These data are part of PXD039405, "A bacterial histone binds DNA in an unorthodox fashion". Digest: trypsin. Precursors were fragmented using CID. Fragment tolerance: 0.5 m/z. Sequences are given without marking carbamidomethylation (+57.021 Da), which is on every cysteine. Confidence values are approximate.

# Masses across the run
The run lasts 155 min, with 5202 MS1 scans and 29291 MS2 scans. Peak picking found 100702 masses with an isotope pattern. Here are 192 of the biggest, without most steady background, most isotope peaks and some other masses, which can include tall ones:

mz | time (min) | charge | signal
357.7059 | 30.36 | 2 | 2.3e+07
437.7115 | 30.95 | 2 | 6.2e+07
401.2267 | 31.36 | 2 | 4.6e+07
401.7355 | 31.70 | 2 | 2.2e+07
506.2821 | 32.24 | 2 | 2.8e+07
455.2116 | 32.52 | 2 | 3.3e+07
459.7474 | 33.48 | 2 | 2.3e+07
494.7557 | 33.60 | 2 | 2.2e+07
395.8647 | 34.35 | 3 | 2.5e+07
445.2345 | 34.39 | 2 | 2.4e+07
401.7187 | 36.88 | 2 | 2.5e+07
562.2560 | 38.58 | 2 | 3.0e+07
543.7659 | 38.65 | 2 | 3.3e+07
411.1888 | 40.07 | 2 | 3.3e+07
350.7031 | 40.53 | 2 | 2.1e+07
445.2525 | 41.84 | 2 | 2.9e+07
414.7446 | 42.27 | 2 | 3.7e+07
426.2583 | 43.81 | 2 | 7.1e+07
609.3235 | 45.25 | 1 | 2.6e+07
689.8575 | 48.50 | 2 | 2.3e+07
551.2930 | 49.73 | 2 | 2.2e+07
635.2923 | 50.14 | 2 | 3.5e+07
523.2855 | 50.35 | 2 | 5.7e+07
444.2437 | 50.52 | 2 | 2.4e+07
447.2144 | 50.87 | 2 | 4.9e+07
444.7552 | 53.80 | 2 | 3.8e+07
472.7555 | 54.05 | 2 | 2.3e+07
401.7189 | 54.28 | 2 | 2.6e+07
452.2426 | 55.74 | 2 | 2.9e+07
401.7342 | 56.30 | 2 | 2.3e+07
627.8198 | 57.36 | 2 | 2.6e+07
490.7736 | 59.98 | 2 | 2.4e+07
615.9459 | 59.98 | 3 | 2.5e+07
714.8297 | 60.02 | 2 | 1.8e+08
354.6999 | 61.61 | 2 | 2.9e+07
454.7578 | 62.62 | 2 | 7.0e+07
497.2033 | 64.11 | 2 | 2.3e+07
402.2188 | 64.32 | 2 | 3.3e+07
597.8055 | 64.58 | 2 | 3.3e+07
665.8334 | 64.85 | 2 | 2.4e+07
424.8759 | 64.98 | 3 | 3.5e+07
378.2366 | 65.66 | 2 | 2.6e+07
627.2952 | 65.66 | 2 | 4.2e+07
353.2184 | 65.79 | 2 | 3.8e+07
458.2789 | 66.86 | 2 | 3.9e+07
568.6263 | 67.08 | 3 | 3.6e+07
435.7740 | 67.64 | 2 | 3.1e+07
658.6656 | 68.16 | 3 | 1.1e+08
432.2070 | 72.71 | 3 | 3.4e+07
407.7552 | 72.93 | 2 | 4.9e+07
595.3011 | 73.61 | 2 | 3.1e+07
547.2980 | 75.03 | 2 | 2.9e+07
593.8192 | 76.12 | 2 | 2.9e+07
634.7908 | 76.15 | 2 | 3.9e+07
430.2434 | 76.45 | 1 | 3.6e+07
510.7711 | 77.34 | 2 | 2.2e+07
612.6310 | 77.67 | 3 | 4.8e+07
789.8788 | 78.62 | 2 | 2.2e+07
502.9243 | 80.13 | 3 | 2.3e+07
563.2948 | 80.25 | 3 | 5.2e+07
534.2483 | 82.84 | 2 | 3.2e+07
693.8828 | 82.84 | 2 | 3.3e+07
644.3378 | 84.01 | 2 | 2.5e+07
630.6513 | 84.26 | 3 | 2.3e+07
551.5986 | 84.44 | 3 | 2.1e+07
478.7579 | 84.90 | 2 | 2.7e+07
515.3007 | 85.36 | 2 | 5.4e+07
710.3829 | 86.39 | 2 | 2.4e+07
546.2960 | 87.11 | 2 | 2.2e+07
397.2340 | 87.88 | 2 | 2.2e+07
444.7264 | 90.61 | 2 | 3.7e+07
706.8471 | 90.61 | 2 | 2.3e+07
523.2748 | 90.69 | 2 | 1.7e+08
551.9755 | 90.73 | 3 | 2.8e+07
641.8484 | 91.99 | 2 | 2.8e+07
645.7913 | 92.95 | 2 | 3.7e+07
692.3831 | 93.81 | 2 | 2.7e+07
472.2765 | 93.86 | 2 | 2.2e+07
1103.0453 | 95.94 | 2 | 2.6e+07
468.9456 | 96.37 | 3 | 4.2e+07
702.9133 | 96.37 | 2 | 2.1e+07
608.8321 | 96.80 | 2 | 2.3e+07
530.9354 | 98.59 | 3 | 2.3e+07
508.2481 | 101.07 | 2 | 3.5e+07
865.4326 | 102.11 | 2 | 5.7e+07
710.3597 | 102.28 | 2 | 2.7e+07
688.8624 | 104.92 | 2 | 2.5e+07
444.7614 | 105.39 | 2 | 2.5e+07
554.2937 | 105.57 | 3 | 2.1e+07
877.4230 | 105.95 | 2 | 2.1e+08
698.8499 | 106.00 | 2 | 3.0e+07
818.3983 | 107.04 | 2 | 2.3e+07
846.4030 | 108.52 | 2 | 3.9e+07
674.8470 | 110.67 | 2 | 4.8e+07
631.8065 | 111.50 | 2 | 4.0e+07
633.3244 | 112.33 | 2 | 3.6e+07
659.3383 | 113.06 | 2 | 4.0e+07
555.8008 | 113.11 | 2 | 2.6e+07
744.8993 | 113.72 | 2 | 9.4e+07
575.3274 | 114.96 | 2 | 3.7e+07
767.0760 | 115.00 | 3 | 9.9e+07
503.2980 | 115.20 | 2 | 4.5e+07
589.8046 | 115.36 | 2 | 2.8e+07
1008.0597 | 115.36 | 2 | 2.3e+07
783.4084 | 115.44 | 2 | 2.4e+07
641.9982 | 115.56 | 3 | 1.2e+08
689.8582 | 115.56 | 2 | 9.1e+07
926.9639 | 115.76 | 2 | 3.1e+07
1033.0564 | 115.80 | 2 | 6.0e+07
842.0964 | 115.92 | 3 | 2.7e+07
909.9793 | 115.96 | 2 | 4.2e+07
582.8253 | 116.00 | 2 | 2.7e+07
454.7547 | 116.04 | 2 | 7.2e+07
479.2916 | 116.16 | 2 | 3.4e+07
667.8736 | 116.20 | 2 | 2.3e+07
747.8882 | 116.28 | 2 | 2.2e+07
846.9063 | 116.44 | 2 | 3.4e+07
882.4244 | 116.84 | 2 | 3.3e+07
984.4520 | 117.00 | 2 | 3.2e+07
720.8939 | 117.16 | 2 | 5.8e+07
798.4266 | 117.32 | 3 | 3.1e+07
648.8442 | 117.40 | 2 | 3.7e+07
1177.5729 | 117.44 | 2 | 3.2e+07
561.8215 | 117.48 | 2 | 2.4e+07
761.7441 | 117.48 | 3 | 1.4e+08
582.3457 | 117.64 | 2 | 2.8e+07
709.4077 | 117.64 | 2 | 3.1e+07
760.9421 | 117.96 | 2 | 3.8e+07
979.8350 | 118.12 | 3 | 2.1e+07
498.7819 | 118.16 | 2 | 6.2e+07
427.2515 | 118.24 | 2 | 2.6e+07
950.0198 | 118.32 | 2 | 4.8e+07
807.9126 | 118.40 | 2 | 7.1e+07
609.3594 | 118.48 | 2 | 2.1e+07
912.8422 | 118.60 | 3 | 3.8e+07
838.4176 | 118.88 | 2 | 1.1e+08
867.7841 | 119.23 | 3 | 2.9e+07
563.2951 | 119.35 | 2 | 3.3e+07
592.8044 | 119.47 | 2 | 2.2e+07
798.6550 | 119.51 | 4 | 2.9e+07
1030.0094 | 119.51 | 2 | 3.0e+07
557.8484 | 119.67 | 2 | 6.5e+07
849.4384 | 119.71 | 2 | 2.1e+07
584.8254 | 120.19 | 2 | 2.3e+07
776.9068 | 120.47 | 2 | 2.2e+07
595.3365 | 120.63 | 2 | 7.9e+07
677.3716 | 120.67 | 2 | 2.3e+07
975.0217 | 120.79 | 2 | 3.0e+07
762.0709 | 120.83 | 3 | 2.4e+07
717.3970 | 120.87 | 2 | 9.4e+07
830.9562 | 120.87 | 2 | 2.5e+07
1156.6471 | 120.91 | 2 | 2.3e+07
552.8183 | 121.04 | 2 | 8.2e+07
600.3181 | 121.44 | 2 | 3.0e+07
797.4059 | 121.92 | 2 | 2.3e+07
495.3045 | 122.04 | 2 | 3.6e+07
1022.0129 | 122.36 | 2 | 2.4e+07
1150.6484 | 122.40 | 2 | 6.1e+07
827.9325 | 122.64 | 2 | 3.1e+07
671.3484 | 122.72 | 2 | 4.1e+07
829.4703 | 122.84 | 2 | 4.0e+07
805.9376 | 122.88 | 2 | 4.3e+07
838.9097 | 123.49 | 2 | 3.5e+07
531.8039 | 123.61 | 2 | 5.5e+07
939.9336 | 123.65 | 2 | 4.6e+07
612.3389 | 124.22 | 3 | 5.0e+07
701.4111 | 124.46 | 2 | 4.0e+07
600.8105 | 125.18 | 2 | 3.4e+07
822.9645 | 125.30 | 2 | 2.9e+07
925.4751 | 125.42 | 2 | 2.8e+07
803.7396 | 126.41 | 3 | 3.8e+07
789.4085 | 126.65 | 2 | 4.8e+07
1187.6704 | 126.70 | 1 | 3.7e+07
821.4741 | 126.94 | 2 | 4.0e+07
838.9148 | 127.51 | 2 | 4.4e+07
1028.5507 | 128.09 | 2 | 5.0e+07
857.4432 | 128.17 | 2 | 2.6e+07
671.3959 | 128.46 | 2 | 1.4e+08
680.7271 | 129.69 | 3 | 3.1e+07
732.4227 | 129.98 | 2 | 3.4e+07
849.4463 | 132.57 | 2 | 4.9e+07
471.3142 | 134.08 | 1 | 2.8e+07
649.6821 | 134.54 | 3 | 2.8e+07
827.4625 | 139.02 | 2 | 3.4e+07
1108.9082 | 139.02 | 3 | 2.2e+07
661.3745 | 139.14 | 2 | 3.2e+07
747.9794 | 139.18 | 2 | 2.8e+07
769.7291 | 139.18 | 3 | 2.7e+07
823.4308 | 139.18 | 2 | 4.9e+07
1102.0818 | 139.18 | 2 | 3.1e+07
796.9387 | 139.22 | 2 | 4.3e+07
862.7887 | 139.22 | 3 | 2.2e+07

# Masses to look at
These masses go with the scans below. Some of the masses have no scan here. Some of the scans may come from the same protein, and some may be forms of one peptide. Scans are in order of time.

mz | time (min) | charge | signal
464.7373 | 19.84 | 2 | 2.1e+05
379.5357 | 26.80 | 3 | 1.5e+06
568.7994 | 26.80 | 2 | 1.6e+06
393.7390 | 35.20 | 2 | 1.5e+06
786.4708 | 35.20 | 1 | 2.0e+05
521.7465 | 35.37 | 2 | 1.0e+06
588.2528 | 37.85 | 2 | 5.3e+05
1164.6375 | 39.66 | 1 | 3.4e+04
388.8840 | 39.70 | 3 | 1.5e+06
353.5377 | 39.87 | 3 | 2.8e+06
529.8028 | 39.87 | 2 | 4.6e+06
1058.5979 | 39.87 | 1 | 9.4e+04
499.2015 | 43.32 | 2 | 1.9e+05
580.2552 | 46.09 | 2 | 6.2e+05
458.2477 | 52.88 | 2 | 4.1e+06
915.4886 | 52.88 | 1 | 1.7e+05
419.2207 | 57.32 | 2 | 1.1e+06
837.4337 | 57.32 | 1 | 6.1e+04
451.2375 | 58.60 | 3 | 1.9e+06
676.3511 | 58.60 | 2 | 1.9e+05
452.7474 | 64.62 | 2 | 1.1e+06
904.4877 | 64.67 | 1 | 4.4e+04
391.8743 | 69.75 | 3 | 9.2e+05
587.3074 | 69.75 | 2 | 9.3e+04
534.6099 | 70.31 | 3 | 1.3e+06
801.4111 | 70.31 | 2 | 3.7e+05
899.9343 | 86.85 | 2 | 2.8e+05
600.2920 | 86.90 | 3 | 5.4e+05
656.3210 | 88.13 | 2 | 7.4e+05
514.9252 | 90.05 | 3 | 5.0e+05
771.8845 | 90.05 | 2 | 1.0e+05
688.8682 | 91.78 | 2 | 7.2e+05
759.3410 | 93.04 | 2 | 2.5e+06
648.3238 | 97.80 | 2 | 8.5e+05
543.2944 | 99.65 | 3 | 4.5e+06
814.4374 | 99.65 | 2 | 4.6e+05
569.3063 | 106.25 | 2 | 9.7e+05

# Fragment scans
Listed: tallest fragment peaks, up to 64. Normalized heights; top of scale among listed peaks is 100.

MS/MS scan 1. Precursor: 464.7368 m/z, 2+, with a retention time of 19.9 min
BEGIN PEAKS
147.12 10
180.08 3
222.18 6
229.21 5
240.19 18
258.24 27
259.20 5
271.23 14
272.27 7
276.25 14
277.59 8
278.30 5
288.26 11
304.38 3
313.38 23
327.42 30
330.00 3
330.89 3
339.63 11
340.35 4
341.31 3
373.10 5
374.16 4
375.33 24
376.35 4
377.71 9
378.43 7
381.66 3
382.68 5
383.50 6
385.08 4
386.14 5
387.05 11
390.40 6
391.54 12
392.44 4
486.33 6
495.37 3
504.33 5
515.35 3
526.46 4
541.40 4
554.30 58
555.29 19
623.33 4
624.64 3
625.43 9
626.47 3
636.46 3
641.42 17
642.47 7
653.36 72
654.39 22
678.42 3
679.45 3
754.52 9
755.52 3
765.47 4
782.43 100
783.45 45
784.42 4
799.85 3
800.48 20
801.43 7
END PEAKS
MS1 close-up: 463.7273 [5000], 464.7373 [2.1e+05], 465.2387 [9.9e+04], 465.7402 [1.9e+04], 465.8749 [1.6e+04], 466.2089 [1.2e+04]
Shortlist:
  MRHEVEK (0.99)
Source protein: Swiss Army Knife 2H phosphoesterase domain-containing protein (Bd2054, Q6MLF7)
Peak annotations: y_1 147.12, y_2 276.25, y_3 375.33, y_4 504.33, y_5 641.42, b_2 288.26, b_4 554.30, b_5 653.36, b_5^2 327.42, b_6 782.43, y_2-18 258.24, y_4-18 486.33, y_5-18 623.33, b_2-17 271.23, b_5-17 636.46, b_6-17 765.47, a_5 625.43, y_3 M+1 376.35, b_4 M+1 555.29, y_5 M+1 642.47, b_5 M+1 654.39, b_6 M+1 783.45

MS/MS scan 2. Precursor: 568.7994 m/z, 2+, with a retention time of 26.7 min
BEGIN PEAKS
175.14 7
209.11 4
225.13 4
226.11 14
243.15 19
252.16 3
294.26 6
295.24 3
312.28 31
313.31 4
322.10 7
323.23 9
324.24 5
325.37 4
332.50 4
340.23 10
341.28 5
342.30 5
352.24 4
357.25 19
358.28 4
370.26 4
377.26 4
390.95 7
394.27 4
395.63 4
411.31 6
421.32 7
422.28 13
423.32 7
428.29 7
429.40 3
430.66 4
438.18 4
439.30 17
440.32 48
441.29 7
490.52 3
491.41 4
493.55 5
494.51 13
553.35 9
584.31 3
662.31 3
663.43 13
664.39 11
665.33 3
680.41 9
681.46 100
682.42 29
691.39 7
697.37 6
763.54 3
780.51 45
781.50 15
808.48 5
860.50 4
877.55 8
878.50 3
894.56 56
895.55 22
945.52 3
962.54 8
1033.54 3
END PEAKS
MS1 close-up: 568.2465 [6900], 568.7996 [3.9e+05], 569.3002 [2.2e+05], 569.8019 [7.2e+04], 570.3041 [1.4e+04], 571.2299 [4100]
Shortlist:
  NQNVQLQHR (0.99)
Source protein: Swiss Army Knife 2H phosphoesterase domain-containing protein (Bd2054, Q6MLF7)
Peak annotations: y_1 175.14, y_2 312.28, y_3 440.32, y_4 553.35, y_5 681.46, y_6 780.51, y_7 894.56, b_2 243.15, b_3 357.25, b_5 584.31, b_6 697.37, b_8 962.54, y_2-18 294.26, y_3-18 422.28, y_5-18 663.43, y_6-17 763.54, y_7-17 877.55, b_2-18 225.13, b_2-17 226.11, b_3-17 340.23, b_4-18 438.18, b_4-17 439.30, b_6-17 680.41, b_7-17 808.48, b_8-17 945.52, a_4 428.29, b_3 M+1 358.28, y_3 M+1 441.29, y_5 M+1 682.42, y_6 M+1 781.50, y_7-17 M+1 878.50, y_7 M+1 895.55

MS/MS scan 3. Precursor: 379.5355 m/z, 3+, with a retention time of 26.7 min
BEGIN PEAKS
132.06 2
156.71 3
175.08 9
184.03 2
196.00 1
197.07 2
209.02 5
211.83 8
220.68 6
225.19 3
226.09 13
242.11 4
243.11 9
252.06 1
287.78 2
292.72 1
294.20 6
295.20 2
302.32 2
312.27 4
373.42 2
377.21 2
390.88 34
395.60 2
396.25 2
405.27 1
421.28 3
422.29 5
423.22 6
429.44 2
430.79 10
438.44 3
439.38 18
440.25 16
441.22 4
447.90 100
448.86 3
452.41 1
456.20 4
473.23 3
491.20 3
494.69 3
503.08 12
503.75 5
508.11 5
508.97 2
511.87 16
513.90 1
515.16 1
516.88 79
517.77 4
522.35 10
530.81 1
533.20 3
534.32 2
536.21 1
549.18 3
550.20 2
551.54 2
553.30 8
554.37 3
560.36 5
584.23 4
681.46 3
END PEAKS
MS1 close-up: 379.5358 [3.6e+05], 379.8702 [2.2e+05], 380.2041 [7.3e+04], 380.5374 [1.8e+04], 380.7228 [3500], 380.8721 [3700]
Same neutral mass as scan 2, at another charge and at about the same time. The peaks in common include that scan's b_2, b_5, y_1, y_2, y_3, y_4 and y_5.
Shortlist:
  NQNVQLQHR (0.99)
Source protein: Swiss Army Knife 2H phosphoesterase domain-containing protein (Bd2054, Q6MLF7)
Peak annotations: y_1 175.08, y_2 312.27, y_3 440.25, y_4 553.30, y_5 681.46, y_6^2 390.88, y_7^2 447.90, y_8^2 511.87, b_2 243.11, b_4 456.20, b_5 584.23, y_2-18 294.20, y_3-17 423.22, b_2-18 225.19, b_2-17 226.09, y_3 M+1 441.22, y_4 M+1 554.37

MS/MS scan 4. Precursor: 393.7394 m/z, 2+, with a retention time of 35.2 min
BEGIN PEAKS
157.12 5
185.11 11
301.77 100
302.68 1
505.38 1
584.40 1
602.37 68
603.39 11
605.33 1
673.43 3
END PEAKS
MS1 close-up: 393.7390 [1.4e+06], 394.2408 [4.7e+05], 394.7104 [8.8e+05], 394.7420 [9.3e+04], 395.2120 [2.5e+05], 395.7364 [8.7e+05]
Shortlist:
  IAPTVSAK (0.90)
Source protein: S1 motif domain-containing protein (Bd0954, Q6MPA5)
Peak annotations: y_6 602.37, y_6^2 301.77, y_7 673.43, b_2 185.11, y_6-18 584.40, a_2 157.12, y_6 M+1 603.39

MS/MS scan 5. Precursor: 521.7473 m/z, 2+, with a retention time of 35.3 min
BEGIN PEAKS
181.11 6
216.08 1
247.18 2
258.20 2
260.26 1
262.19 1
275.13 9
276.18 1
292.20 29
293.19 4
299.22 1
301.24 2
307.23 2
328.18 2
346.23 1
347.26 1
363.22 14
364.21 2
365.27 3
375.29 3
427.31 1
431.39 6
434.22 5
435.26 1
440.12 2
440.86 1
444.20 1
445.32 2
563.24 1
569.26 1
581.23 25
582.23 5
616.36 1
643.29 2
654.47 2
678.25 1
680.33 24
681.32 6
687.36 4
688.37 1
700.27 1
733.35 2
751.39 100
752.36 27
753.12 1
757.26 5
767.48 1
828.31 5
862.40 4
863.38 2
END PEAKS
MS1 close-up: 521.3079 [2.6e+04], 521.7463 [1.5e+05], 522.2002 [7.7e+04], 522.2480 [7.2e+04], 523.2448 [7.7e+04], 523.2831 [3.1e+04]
Shortlist:
  YQAVTDM(ox)AK (0.99)
Source protein: S1 motif domain-containing protein (Bd0954, Q6MPA5)
Peak annotations: y_3 365.27, y_5 581.23, y_6 680.33, y_7 751.39, b_2 292.20, b_3 363.22, y_8-17 862.40, y_8-18^2 431.39, b_2-17 275.13, a_4 434.22, b_3 M+1 364.21, y_5 M+1 582.23, y_6 M+1 681.32, y_7 M+1 752.36, y_8-17 M+1 863.38

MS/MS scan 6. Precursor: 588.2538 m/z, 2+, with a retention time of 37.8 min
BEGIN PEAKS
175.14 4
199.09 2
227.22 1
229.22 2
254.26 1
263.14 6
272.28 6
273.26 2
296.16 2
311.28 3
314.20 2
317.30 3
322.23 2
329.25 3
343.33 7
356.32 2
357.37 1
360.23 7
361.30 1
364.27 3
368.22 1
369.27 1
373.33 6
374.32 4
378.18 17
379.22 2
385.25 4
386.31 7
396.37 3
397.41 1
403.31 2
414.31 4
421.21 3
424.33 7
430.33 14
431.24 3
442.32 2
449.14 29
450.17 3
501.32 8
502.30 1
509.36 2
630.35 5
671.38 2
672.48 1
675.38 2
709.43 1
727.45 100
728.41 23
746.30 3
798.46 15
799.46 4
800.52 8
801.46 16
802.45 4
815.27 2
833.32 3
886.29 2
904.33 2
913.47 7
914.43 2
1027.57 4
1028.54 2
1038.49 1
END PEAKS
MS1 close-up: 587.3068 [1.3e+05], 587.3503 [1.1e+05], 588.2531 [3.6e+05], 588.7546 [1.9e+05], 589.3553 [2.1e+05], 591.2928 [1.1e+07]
Shortlist:
  M(ox)DDAPEASAPR (0.99)
Source protein: S1 motif domain-containing protein (Bd0954, Q6MPA5)
Peak annotations: y_1 175.14, y_2 272.28, y_3 343.33, y_4 430.33, y_5 501.32, y_6 630.35, y_7 727.45, y_7^2 364.27, y_8 798.46, y_9 913.47, b_2 263.14, b_3 378.18, b_4 449.14, b_7 746.30, b_8 833.32, b_9 904.33, b_3-18 360.23, b_8-18 815.27, a_4 421.21, b_3-18 M+1 361.30, b_3 M+1 379.22, b_4 M+1 450.17, y_5 M+1 502.30, y_7 M+1 728.41, y_8 M+1 799.46, y_9 M+1 914.43

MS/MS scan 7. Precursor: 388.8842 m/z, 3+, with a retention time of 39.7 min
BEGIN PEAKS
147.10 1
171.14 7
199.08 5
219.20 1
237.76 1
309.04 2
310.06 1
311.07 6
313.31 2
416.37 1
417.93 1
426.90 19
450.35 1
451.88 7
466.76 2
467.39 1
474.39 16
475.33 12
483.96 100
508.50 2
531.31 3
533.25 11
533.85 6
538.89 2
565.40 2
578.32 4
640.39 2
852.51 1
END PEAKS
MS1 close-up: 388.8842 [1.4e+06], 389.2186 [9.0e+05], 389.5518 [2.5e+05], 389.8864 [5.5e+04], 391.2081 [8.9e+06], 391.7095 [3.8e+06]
Shortlist:
  VVNPGDHVTVK (0.98)
Source protein: S1 motif domain-containing protein (Bd0954, Q6MPA5)
Peak annotations: y_8 852.51, y_8^2 426.90, y_9^2 483.96, y_10^2 533.25, b_2 199.08, a_2 171.14

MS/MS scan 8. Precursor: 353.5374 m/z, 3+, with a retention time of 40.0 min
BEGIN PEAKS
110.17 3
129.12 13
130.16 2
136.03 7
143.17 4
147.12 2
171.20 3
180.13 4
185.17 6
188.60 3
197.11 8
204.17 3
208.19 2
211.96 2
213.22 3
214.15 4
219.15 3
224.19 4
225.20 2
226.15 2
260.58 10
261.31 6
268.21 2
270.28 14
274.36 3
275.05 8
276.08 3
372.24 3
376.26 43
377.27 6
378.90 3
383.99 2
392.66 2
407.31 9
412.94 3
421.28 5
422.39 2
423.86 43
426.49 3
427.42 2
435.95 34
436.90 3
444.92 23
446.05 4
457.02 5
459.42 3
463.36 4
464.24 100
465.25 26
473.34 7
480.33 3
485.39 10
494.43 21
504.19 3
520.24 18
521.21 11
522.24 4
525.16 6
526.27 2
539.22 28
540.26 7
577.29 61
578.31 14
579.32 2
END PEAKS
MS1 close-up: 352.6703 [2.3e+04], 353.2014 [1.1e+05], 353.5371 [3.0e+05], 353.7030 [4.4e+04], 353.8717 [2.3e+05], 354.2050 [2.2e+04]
Shortlist:
  AVHVLYTQK (0.99)
Source protein: Swiss Army Knife 2H phosphoesterase domain-containing protein (Bd2054, Q6MLF7)
Peak annotations: y_1 147.12, y_2 275.05, y_4 539.22, y_4^2 270.28, y_7^2 444.92, y_8^2 494.43, b_2 171.20, b_4 407.31, b_5 520.24, b_5^2 260.58, y_1-18 129.12, y_8-18^2 485.39, y_3 or y_6^2 376.26, imm Y 136.03, y_4 M+1 540.26

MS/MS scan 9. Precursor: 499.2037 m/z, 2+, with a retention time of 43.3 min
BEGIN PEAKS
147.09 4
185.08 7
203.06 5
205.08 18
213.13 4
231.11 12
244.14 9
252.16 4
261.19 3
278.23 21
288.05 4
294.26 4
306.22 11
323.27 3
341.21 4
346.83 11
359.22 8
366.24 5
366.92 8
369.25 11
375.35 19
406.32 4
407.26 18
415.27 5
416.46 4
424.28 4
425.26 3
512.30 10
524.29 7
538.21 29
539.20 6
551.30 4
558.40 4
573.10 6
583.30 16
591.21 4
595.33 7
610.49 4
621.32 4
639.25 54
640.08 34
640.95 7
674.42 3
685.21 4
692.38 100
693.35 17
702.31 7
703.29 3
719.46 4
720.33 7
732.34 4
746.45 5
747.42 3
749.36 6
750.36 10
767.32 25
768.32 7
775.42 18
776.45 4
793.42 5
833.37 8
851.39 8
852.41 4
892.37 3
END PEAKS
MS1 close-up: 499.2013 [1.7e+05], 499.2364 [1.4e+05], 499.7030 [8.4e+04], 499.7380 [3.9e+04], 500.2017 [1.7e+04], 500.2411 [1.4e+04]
Shortlist:
  DDQTMEMK (0.99)
Source protein: S1 motif domain-containing protein (Bd0954, Q6MPA5)
Peak annotations: y_1 147.09, y_2 278.23, y_3 407.26, y_4 538.21, y_5 639.25, y_6 767.32, b_2 231.11, b_3 359.22, b_5 591.21, b_6 720.33, b_7 851.39, y_5-18 621.32, y_6-18 749.36, y_6-17 750.36, y_6-18^2 375.35, b_2-18 213.13, b_3-18 341.21, b_6-18 702.31, b_7-18 833.37, a_2 203.06, y_4 M+1 539.20, y_6 M+1 768.32, b_7 M+1 852.41

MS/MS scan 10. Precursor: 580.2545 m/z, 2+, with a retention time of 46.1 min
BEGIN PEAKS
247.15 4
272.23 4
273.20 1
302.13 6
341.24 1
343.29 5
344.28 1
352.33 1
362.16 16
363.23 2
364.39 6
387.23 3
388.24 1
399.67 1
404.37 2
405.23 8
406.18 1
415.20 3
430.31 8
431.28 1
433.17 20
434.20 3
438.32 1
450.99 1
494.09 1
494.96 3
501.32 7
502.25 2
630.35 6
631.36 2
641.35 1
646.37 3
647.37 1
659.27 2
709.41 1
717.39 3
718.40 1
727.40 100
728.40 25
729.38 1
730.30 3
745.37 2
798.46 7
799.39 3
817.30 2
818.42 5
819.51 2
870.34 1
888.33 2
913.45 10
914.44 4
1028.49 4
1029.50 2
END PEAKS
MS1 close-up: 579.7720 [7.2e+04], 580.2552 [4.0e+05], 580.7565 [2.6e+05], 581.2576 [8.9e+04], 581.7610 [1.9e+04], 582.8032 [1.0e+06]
Compared with scan 6, this peptide measures about 16.00 Da lighter. The peaks in common include that scan's y_3, y_4, y_5, y_6, y_7, y_7^2, y_8 and y_9. Moved by the same mass: scan 6's b_2 to 247.15, b_3 to 362.16, b_4 to 433.17, b_7 to 730.30, b_8 to 817.30.
Shortlist:
  MDDAPEASAPR (0.99)
Source protein: S1 motif domain-containing protein (Bd0954, Q6MPA5)
Peak annotations: y_2 272.23, y_3 343.29, y_4 430.31, y_5 501.32, y_6 630.35, y_7 727.40, y_7^2 364.39, y_8 798.46, y_9 913.45, y_10 1028.49, b_2 247.15, b_3 362.16, b_4 433.17, b_6 659.27, b_7 730.30, b_8 817.30, b_4-18 415.20, a_4 405.23, b_3 M+1 363.23, y_4 M+1 431.28, b_4 M+1 434.20, y_6 M+1 631.36, y_7 M+1 728.40, y_9 M+1 914.44, y_10 M+1 1029.50

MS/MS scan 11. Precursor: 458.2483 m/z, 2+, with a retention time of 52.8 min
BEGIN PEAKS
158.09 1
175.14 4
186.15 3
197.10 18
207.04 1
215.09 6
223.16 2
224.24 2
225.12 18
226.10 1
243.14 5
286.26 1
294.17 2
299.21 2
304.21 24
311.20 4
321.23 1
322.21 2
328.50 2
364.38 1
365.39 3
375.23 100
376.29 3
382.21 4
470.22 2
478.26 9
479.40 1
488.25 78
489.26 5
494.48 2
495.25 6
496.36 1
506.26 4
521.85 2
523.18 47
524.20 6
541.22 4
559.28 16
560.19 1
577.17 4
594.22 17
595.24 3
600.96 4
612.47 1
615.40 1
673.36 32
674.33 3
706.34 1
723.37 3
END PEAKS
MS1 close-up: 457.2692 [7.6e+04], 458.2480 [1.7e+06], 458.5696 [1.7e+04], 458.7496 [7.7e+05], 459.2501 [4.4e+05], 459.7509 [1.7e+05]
Shortlist:
  EINALAER (0.99)
Source protein: Swiss Army Knife 2H phosphoesterase domain-containing protein (Bd2054, Q6MLF7)
Peak annotations: y_1 175.14, y_2 304.21, y_3 375.23, y_4 488.25, y_5 559.28, y_6 673.36, b_2 243.14, b_2-18 225.12, b_6-18 594.22, b_7-18 723.37, a_2 215.09, y_3 M+1 376.29, y_4 M+1 489.26, y_5 M+1 560.19, y_6 M+1 674.33

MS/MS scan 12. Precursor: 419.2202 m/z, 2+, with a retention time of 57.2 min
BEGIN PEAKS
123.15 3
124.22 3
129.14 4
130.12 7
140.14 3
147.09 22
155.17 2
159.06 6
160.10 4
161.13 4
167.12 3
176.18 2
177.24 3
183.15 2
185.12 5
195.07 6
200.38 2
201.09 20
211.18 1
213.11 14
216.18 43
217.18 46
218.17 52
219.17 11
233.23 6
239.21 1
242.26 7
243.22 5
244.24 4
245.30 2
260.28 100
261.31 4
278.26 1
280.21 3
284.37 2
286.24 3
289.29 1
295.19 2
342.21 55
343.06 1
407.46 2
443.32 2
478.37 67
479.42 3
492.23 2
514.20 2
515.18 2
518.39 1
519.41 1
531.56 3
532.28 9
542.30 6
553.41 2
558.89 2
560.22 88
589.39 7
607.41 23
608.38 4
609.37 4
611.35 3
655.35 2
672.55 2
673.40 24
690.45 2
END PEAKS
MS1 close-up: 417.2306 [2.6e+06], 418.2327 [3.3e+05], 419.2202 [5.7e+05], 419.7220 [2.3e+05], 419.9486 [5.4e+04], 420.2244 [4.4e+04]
Shortlist:
  ETEAFLK (0.90)
Source protein: S1 motif domain-containing protein (Bd0954, Q6MPA5)
Peak annotations: y_1 147.09, y_2 260.28, y_3 407.46, y_4 478.37, y_5 607.41, y_1-18 129.14, y_1-17 130.12, y_2-18 242.26, y_5-18 589.39, b_2-18 213.11, b_3-18 342.21, b_5-18 560.22, b_6-18 673.40, y_4 M+1 479.42, y_5 M+1 608.38

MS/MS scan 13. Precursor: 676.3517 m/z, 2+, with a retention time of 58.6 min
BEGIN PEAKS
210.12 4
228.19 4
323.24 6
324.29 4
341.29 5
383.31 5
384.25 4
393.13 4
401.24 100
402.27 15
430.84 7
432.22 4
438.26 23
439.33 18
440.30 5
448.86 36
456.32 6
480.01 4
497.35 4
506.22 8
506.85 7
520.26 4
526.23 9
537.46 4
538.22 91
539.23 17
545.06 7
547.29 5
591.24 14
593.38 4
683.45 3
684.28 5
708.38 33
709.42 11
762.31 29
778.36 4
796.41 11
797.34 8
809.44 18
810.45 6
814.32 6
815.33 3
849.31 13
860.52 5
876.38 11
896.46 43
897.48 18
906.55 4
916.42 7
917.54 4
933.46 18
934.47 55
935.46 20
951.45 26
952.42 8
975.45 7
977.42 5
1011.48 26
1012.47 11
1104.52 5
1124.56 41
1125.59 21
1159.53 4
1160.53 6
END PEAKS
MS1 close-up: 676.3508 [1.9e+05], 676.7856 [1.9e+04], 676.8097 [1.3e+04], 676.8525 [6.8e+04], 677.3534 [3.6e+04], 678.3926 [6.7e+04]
Shortlist:
  QVLDSTGIHPER (0.99)
Source protein: S1 motif domain-containing protein (Bd0954, Q6MPA5)
Peak annotations: y_3 401.24, y_4 538.22, y_6 708.38, y_7 809.44, y_8 896.46, y_8^2 448.86, y_9 1011.48, y_9^2 506.22, y_10 1124.56, b_2 228.19, b_3 341.29, b_4 456.32, b_8 814.32, b_9 951.45, y_4-18 520.26, b_2-18 210.12, b_3-18 323.24, b_4-18 438.26, b_5-17 526.23, b_7-18 683.45, b_7-17 684.28, b_8-18 796.41, b_9-18 933.46, b_9-17 934.47, b_11-18 1159.53, b_11-17 1160.53, y_3 M+1 402.27, y_4 M+1 539.23, y_6 M+1 709.42, y_7 M+1 810.45, b_8 M+1 815.33, y_8 M+1 897.48, b_9-17 M+1 935.46, b_9 M+1 952.42, y_9 M+1 1012.47, y_10 M+1 1125.59

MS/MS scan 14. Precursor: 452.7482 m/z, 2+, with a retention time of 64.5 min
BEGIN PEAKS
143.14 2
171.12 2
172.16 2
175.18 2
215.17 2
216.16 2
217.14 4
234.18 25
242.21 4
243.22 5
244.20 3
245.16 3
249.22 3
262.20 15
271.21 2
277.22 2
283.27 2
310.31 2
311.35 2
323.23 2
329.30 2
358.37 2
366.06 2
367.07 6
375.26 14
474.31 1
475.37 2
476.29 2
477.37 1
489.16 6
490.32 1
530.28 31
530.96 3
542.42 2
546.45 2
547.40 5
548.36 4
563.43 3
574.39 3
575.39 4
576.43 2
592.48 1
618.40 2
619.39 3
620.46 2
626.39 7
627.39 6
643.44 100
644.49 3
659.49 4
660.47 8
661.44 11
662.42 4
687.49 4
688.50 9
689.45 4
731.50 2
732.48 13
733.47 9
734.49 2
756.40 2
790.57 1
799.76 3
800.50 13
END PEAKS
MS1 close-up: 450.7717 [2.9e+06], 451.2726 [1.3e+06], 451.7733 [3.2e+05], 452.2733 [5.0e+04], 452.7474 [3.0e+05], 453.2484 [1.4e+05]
Shortlist:
  NFLNPTAK (0.95)
Source protein: S1 motif domain-containing protein (Bd0954, Q6MPA5)
Peak annotations: y_5 530.28, y_6 643.44, b_2 262.20, b_3 375.26, b_6 687.49, y_6-17 626.39, b_2-17 245.16, a_2 234.18, y_6 M+1 644.49

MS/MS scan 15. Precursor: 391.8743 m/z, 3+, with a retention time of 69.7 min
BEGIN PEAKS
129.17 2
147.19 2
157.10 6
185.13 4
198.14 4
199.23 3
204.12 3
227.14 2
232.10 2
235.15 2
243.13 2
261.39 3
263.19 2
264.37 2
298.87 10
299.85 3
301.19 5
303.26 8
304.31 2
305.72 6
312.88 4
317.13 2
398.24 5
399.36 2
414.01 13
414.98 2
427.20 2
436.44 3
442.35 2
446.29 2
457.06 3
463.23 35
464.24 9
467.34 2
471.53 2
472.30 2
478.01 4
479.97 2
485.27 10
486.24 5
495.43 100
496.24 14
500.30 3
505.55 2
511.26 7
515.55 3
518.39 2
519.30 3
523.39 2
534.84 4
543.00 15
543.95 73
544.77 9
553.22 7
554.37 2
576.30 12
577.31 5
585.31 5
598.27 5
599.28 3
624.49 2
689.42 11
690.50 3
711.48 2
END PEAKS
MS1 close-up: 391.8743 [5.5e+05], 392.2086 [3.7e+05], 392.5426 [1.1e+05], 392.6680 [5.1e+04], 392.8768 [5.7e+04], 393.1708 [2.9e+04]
Shortlist:
  SPYHLLCVGK (0.99)
Source protein: Swiss Army Knife 2H phosphoesterase domain-containing protein (Bd2054, Q6MLF7)
Peak annotations: y_2 204.12, y_3 303.26, y_4 463.23, y_5 576.30, y_6 689.42, y_7^2 414.01, y_8^2 495.43, y_9^2 543.95, b_2 185.13, b_4 485.27, b_5 598.27, a_2 157.10, y_4 M+1 464.24, y_5 M+1 577.31, y_6 M+1 690.50

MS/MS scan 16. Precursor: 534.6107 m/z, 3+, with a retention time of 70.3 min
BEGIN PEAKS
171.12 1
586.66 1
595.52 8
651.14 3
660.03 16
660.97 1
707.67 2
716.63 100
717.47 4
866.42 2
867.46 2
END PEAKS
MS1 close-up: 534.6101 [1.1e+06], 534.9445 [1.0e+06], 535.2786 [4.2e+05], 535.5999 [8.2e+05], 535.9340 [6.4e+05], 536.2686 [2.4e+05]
Shortlist:
  AVIEGHETYNEIVK (0.90)
Source protein: S1 motif domain-containing protein (Bd0954, Q6MPA5)
Peak annotations: y_7 866.42, y_10^2 595.52, y_11^2 660.03, y_12^2 716.63, b_2 171.12

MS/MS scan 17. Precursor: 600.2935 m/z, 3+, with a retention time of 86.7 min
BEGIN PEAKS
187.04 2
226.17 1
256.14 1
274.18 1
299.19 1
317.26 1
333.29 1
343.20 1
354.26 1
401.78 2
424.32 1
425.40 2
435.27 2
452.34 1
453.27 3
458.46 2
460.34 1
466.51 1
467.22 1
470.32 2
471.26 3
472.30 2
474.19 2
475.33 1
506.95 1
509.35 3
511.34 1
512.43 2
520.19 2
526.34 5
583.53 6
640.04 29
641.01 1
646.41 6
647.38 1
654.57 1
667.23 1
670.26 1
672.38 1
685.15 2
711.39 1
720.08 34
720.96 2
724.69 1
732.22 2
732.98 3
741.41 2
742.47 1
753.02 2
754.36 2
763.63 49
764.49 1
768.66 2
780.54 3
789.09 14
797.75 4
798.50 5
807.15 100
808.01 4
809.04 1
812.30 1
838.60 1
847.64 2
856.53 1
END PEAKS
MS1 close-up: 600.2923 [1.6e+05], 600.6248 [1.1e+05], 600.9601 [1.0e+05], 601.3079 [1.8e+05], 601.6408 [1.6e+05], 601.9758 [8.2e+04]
Shortlist:
  DASSCIYSLRPSESVK (0.99)
Source protein: Swiss Army Knife 2H phosphoesterase domain-containing protein (Bd2054, Q6MLF7)
Peak annotations: y_6 646.41, y_7^2 401.78, y_8^2 458.46, y_10^2 583.53, y_11^2 640.04, y_12^2 720.08, y_13^2 763.63, y_14^2 807.15, y_13-18^2 754.36, y_6 M+1 647.38

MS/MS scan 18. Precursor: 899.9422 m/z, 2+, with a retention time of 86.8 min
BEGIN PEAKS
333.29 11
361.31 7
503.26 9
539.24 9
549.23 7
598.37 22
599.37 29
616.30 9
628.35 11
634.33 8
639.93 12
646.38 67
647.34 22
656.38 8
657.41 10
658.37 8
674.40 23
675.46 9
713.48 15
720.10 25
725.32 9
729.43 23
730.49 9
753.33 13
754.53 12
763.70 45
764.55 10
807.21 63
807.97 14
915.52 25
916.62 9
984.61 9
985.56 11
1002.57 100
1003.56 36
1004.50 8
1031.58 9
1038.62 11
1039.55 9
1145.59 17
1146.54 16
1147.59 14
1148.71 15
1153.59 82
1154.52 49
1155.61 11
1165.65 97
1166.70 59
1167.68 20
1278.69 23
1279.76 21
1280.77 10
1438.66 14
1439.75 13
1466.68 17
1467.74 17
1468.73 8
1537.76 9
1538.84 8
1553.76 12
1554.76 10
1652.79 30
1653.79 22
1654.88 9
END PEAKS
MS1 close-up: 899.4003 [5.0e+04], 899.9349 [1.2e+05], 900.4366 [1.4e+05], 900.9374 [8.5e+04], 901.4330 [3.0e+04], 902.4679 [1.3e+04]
Same neutral mass as scan 17, in a different charge state and at about the same time. The peaks in common include scan 17's y_6, y_11^2, y_12^2, y_13^2 and y_14^2.
Shortlist:
  DASSCIYSLRPSESVK (0.90)
Source protein: Swiss Army Knife 2H phosphoesterase domain-containing protein (Bd2054, Q6MLF7)
Peak annotations: y_3 333.29, y_5 549.23, y_6 646.38, y_8 915.52, y_9 1002.57, y_10 1165.65, y_11 1278.69, y_11^2 639.93, y_12 1438.66, y_12^2 720.10, y_13^2 763.70, y_14^2 807.21, b_4 361.31, b_6 634.33, b_10 1153.59, b_13 1466.68, b_14 1553.76, b_15 1652.79, y_6-18 628.35, y_9-18 984.61, y_9-17 985.56, b_5-18 503.26, b_6-18 616.30, y_6 M+1 647.34, y_8 M+1 916.62, y_9 M+1 1003.56, b_10 M+1 1154.52, y_10 M+1 1166.70, y_11 M+1 1279.76, y_12 M+1 1439.75, b_13 M+1 1467.74, b_14 M+1 1554.76, b_15 M+1 1653.79

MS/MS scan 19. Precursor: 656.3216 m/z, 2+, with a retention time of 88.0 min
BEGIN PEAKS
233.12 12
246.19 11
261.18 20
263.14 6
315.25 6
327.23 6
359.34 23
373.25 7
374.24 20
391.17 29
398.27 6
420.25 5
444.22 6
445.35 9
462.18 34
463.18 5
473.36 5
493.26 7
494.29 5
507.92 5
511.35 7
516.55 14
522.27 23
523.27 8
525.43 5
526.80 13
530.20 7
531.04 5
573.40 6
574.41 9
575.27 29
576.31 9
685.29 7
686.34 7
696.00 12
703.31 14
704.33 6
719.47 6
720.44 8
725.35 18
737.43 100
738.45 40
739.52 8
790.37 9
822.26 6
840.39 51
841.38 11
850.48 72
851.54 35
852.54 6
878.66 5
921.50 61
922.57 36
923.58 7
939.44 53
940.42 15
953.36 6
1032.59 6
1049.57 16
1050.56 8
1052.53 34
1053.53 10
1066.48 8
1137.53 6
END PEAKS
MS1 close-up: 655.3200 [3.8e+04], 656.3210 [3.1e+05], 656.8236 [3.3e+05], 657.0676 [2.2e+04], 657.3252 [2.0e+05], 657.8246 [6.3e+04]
Shortlist:
  M(ox)DQALQSYLAR (0.99)
Source protein: S1 motif domain-containing protein (Bd0954, Q6MPA5)
Peak annotations: y_2 246.19, y_3 359.34, y_4 522.27, y_6 737.43, y_7 850.48, y_8 921.50, y_9 1049.57, y_9^2 525.43, b_2 263.14, b_3 391.17, b_4 462.18, b_5 575.27, b_6 703.31, b_7 790.37, b_8 953.36, b_9 1066.48, b_10 1137.53, y_6-18 719.47, y_6-17 720.44, y_9-17 1032.59, y_9-18^2 516.55, b_3-18 373.25, b_3-17 374.24, b_4-18 444.22, b_6-18 685.29, b_4 M+1 463.18, y_4 M+1 523.27, b_5 M+1 576.31, b_6 M+1 704.33, y_6 M+1 738.45, y_7 M+1 851.54, y_8 M+1 922.57, y_9 M+1 1050.56

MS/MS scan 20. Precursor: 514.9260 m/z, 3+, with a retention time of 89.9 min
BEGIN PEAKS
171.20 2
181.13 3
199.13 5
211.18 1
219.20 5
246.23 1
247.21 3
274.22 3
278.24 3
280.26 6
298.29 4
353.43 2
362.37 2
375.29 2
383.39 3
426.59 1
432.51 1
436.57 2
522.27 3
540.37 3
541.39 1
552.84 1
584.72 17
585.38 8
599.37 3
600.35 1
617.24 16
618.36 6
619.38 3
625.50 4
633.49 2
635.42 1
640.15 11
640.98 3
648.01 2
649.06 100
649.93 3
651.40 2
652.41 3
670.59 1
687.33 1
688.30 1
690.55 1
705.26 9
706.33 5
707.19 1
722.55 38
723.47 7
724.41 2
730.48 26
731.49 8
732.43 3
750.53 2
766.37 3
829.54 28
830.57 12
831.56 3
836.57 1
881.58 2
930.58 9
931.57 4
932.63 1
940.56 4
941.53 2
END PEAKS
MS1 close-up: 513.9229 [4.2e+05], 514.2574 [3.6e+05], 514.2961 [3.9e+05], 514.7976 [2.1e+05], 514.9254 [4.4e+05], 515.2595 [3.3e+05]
Shortlist:
  VFQFRDDIM(ox)EVK (0.99)
Source protein: S1 motif domain-containing protein (Bd0954, Q6MPA5)
Peak annotations: y_10^2 649.06, y_11^2 722.55, b_2 247.21, y_5-18 617.24, a_2 219.20, y_9^2 or b_9^2 584.72

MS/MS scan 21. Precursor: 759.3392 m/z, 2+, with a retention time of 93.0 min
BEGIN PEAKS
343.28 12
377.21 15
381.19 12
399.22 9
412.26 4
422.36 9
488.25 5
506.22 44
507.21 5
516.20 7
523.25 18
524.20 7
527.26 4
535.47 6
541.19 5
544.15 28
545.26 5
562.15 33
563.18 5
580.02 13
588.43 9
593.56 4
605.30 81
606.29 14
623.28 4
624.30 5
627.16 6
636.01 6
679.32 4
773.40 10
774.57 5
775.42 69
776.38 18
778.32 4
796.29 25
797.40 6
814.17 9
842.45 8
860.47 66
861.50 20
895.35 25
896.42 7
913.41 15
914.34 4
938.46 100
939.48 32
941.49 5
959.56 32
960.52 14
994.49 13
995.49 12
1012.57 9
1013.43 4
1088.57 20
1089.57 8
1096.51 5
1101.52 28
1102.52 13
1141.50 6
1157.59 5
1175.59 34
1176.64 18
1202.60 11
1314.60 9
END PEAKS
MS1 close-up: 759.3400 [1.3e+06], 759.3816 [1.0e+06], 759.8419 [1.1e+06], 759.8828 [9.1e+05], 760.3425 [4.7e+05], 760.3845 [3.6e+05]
Shortlist:
  EDATYYAVVESDR (0.99)
Source protein: Swiss Army Knife 2H phosphoesterase domain-containing protein (Bd2054, Q6MLF7)
Peak annotations: y_3 377.21, y_4 506.22, y_5 605.30, y_7 775.42, y_8 938.46, y_9 1101.52, y_10 1202.60, b_8 913.41, b_9 1012.57, b_10 1141.50, y_4-18 488.25, b_4-18 399.22, b_5-18 562.15, b_7-18 796.29, b_8-18 895.35, b_9-18 994.49, y_4 M+1 507.21, y_5 M+1 606.29, y_7 M+1 776.38, b_7-18 M+1 797.40, b_8 M+1 914.34, y_8 M+1 939.48, b_9 M+1 1013.43, y_9 M+1 1102.52

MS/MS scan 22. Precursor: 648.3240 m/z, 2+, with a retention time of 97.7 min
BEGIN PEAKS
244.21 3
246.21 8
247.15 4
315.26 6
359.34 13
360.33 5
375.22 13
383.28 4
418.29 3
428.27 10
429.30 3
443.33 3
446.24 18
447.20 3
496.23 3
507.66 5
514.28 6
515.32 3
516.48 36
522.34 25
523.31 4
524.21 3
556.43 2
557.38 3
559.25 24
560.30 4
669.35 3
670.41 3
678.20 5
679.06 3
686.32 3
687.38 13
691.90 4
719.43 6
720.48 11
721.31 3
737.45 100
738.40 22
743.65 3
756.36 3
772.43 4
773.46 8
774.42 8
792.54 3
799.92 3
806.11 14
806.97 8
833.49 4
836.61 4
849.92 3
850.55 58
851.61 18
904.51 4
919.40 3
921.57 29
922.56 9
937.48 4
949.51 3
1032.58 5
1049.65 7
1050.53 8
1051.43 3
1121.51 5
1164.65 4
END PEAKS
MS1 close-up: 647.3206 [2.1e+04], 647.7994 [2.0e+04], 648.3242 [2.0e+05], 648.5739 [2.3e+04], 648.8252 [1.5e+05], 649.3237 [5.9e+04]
Compared with scan 19, this peptide measures about 16.00 Da lighter. The peaks in common include scan 19's y_2, y_3, y_4, y_6, y_7, y_8 and y_9. Shifted by that mass: that scan's b_2 to 247.15, b_3 to 375.22, b_4 to 446.24, b_5 to 559.25, b_6 to 687.38.
Shortlist:
  MDQALQSYLAR (0.99)
Source protein: S1 motif domain-containing protein (Bd0954, Q6MPA5)
Peak annotations: y_2 246.21, y_3 359.34, y_4 522.34, y_6 737.45, y_7 850.55, y_8 921.57, y_9 1049.65, y_10 1164.65, b_2 247.15, b_3 375.22, b_4 446.24, b_5 559.25, b_6 687.38, b_7 774.42, b_8 937.48, b_9 1050.53, b_10 1121.51, y_6-18 719.43, y_6-17 720.48, y_7-17 833.49, y_8-17 904.51, y_9-18^2 516.48, b_4-18 428.27, b_6-18 669.35, b_6-17 670.41, b_7-18 756.36, b_8-18 919.40, a_4 418.29, b_4 M+1 447.20, y_4 M+1 523.31, b_5 M+1 560.30, y_6-17 M+1 721.31, y_6 M+1 738.40, y_7 M+1 851.61, y_8 M+1 922.56, b_9 M+1 1051.43

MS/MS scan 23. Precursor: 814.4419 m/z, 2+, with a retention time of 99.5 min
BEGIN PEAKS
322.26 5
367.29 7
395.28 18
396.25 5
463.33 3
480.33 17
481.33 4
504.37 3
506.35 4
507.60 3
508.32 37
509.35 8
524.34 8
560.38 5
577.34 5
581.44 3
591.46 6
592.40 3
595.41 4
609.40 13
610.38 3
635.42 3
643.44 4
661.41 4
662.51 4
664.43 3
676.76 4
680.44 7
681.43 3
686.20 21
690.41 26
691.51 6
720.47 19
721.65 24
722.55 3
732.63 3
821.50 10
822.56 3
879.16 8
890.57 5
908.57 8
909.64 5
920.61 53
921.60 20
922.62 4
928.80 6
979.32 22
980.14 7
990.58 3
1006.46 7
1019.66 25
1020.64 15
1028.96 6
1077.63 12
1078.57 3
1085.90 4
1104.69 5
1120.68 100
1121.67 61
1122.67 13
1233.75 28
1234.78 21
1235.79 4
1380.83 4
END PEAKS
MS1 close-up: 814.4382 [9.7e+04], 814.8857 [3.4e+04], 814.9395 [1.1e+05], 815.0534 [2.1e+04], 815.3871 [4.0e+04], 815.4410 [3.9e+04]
Shortlist:
  GEAHITVISPVEFTK (0.90)
Source protein: Swiss Army Knife 2H phosphoesterase domain-containing protein (Bd2054, Q6MLF7)
Peak annotations: y_4 524.34, y_6 720.47, y_8 920.61, y_9 1019.66, y_10 1120.68, y_12^2 686.20, y_13^2 721.65, b_5 508.32, b_6 609.40, b_8 821.50, b_9 908.57, b_11 1104.69, b_13 1380.83, y_4-18 506.35, b_6-18 591.46, b_7-18 690.41, b_9-18 890.57, a_4 367.29, a_5 480.33, a_6 581.44, a_7 680.44, b_4 or y_3 395.28, y_11 or b_12 1233.75, b_5 M+1 509.35, b_6 M+1 610.38, b_7-18 M+1 691.51, b_8 M+1 822.56, b_9 M+1 909.64, y_8 M+1 921.60, y_9 M+1 1020.64, y_10 M+1 1121.67

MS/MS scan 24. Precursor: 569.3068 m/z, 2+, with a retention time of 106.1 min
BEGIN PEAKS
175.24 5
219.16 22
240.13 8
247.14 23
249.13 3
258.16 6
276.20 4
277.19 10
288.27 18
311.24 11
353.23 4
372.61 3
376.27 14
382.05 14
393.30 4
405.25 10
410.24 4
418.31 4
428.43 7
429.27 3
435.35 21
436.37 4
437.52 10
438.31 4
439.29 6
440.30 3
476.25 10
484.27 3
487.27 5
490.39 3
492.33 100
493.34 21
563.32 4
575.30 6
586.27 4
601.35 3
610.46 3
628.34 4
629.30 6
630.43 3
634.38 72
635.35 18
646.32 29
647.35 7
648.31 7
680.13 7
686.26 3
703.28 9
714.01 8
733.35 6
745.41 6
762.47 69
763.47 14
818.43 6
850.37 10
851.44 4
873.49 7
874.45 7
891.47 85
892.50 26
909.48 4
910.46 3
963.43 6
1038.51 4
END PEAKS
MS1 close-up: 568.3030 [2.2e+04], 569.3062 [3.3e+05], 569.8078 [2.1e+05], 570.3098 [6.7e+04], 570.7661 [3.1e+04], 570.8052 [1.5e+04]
Shortlist:
  VFEQAAGFLR (0.99)
Source protein: S1 motif domain-containing protein (Bd0954, Q6MPA5)
Peak annotations: y_1 175.24, y_2 288.27, y_3 435.35, y_4 492.33, y_5 563.32, y_6 634.38, y_7 762.47, y_7^2 382.05, y_8 891.47, y_9 1038.51, b_2 247.14, b_3 376.27, b_5 575.30, b_6 646.32, b_7 703.28, b_8 850.37, b_9 963.43, y_3-17 418.31, y_7-17 745.41, y_8-18 873.49, y_8-17 874.45, b_4-17 487.27, b_6-18 628.34, b_6-17 629.30, b_7-17 686.26, a_2 219.16, a_4 476.25, y_3 M+1 436.37, y_4 M+1 493.34, b_6-17 M+1 630.43, y_6 M+1 635.35, b_6 M+1 647.35, y_7 M+1 763.47, b_8 M+1 851.44, y_8 M+1 892.50

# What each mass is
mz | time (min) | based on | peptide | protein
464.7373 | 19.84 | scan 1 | MRHEVEK | Swiss Army Knife 2H phosphoesterase domain-containing protein (Q6MLF7)
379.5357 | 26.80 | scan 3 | NQNVQLQHR | Swiss Army Knife 2H phosphoesterase domain-containing protein (Q6MLF7)
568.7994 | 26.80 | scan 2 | NQNVQLQHR | Swiss Army Knife 2H phosphoesterase domain-containing protein (Q6MLF7)
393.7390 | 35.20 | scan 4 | IAPTVSAK | S1 motif domain-containing protein (Q6MPA5)
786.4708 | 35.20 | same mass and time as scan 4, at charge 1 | IAPTVSAK | S1 motif domain-containing protein (Q6MPA5)
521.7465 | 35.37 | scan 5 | YQAVTDM(ox)AK | S1 motif domain-containing protein (Q6MPA5)
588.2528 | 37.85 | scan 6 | M(ox)DDAPEASAPR | S1 motif domain-containing protein (Q6MPA5)
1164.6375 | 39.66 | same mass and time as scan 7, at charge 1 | VVNPGDHVTVK | S1 motif domain-containing protein (Q6MPA5)
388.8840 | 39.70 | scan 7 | VVNPGDHVTVK | S1 motif domain-containing protein (Q6MPA5)
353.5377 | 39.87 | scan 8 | AVHVLYTQK | Swiss Army Knife 2H phosphoesterase domain-containing protein (Q6MLF7)
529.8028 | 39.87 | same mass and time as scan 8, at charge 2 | AVHVLYTQK | Swiss Army Knife 2H phosphoesterase domain-containing protein (Q6MLF7)
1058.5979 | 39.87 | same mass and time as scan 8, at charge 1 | AVHVLYTQK | Swiss Army Knife 2H phosphoesterase domain-containing protein (Q6MLF7)
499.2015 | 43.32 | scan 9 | DDQTMEMK | S1 motif domain-containing protein (Q6MPA5)
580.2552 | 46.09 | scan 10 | MDDAPEASAPR | S1 motif domain-containing protein (Q6MPA5)
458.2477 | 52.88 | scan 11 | EINALAER | Swiss Army Knife 2H phosphoesterase domain-containing protein (Q6MLF7)
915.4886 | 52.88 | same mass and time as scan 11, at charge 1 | EINALAER | Swiss Army Knife 2H phosphoesterase domain-containing protein (Q6MLF7)
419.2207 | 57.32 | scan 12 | ETEAFLK | S1 motif domain-containing protein (Q6MPA5)
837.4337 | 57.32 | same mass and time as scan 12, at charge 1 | ETEAFLK | S1 motif domain-containing protein (Q6MPA5)
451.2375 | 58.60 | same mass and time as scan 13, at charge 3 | QVLDSTGIHPER | S1 motif domain-containing protein (Q6MPA5)
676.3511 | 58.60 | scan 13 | QVLDSTGIHPER | S1 motif domain-containing protein (Q6MPA5)
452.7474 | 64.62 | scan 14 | NFLNPTAK | S1 motif domain-containing protein (Q6MPA5)
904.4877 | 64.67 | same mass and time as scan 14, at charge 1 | NFLNPTAK | S1 motif domain-containing protein (Q6MPA5)
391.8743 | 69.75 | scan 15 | SPYHLLCVGK | Swiss Army Knife 2H phosphoesterase domain-containing protein (Q6MLF7)
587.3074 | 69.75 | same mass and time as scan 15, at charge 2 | SPYHLLCVGK | Swiss Army Knife 2H phosphoesterase domain-containing protein (Q6MLF7)
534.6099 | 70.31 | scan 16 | AVIEGHETYNEIVK | S1 motif domain-containing protein (Q6MPA5)
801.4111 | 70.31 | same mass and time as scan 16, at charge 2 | AVIEGHETYNEIVK | S1 motif domain-containing protein (Q6MPA5)
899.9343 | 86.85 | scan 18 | DASSCIYSLRPSESVK | Swiss Army Knife 2H phosphoesterase domain-containing protein (Q6MLF7)
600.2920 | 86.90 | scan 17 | DASSCIYSLRPSESVK | Swiss Army Knife 2H phosphoesterase domain-containing protein (Q6MLF7)
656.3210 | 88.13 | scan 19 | M(ox)DQALQSYLAR | S1 motif domain-containing protein (Q6MPA5)
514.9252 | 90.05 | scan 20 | VFQFRDDIM(ox)EVK | S1 motif domain-containing protein (Q6MPA5)
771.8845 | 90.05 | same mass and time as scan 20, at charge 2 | VFQFRDDIM(ox)EVK | S1 motif domain-containing protein (Q6MPA5)
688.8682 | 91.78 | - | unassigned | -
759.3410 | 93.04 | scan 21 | EDATYYAVVESDR | Swiss Army Knife 2H phosphoesterase domain-containing protein (Q6MLF7)
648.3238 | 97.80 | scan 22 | MDQALQSYLAR | S1 motif domain-containing protein (Q6MPA5)
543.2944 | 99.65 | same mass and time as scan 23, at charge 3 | GEAHITVISPVEFTK | Swiss Army Knife 2H phosphoesterase domain-containing protein (Q6MLF7)
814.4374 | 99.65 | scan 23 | GEAHITVISPVEFTK | Swiss Army Knife 2H phosphoesterase domain-containing protein (Q6MLF7)
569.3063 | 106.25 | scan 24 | VFEQAAGFLR | S1 motif domain-containing protein (Q6MPA5)

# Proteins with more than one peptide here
- Scans 1, 2, 3, 8, 11, 15, 17, 18, 21 and 23: 8 peptides of Swiss Army Knife 2H phosphoesterase domain-containing protein (Bd2054, Q6MLF7). These scans cover residues 66-96, 105-112, 118-127, 132-144, 151-159 and 193-208 of its 209 residues.
- Scans 4, 5, 6, 7, 9, 10, 12, 13, 14, 16, 19, 20, 22 and 24: 12 peptides of S1 motif domain-containing protein (Bd0954, Q6MPA5). These scans cover residues 1-19, 55-68, 140-147, 150-157, 394-400, 545-554, 560-580, 633-644, 692-702 and 719-729 of its 780 residues.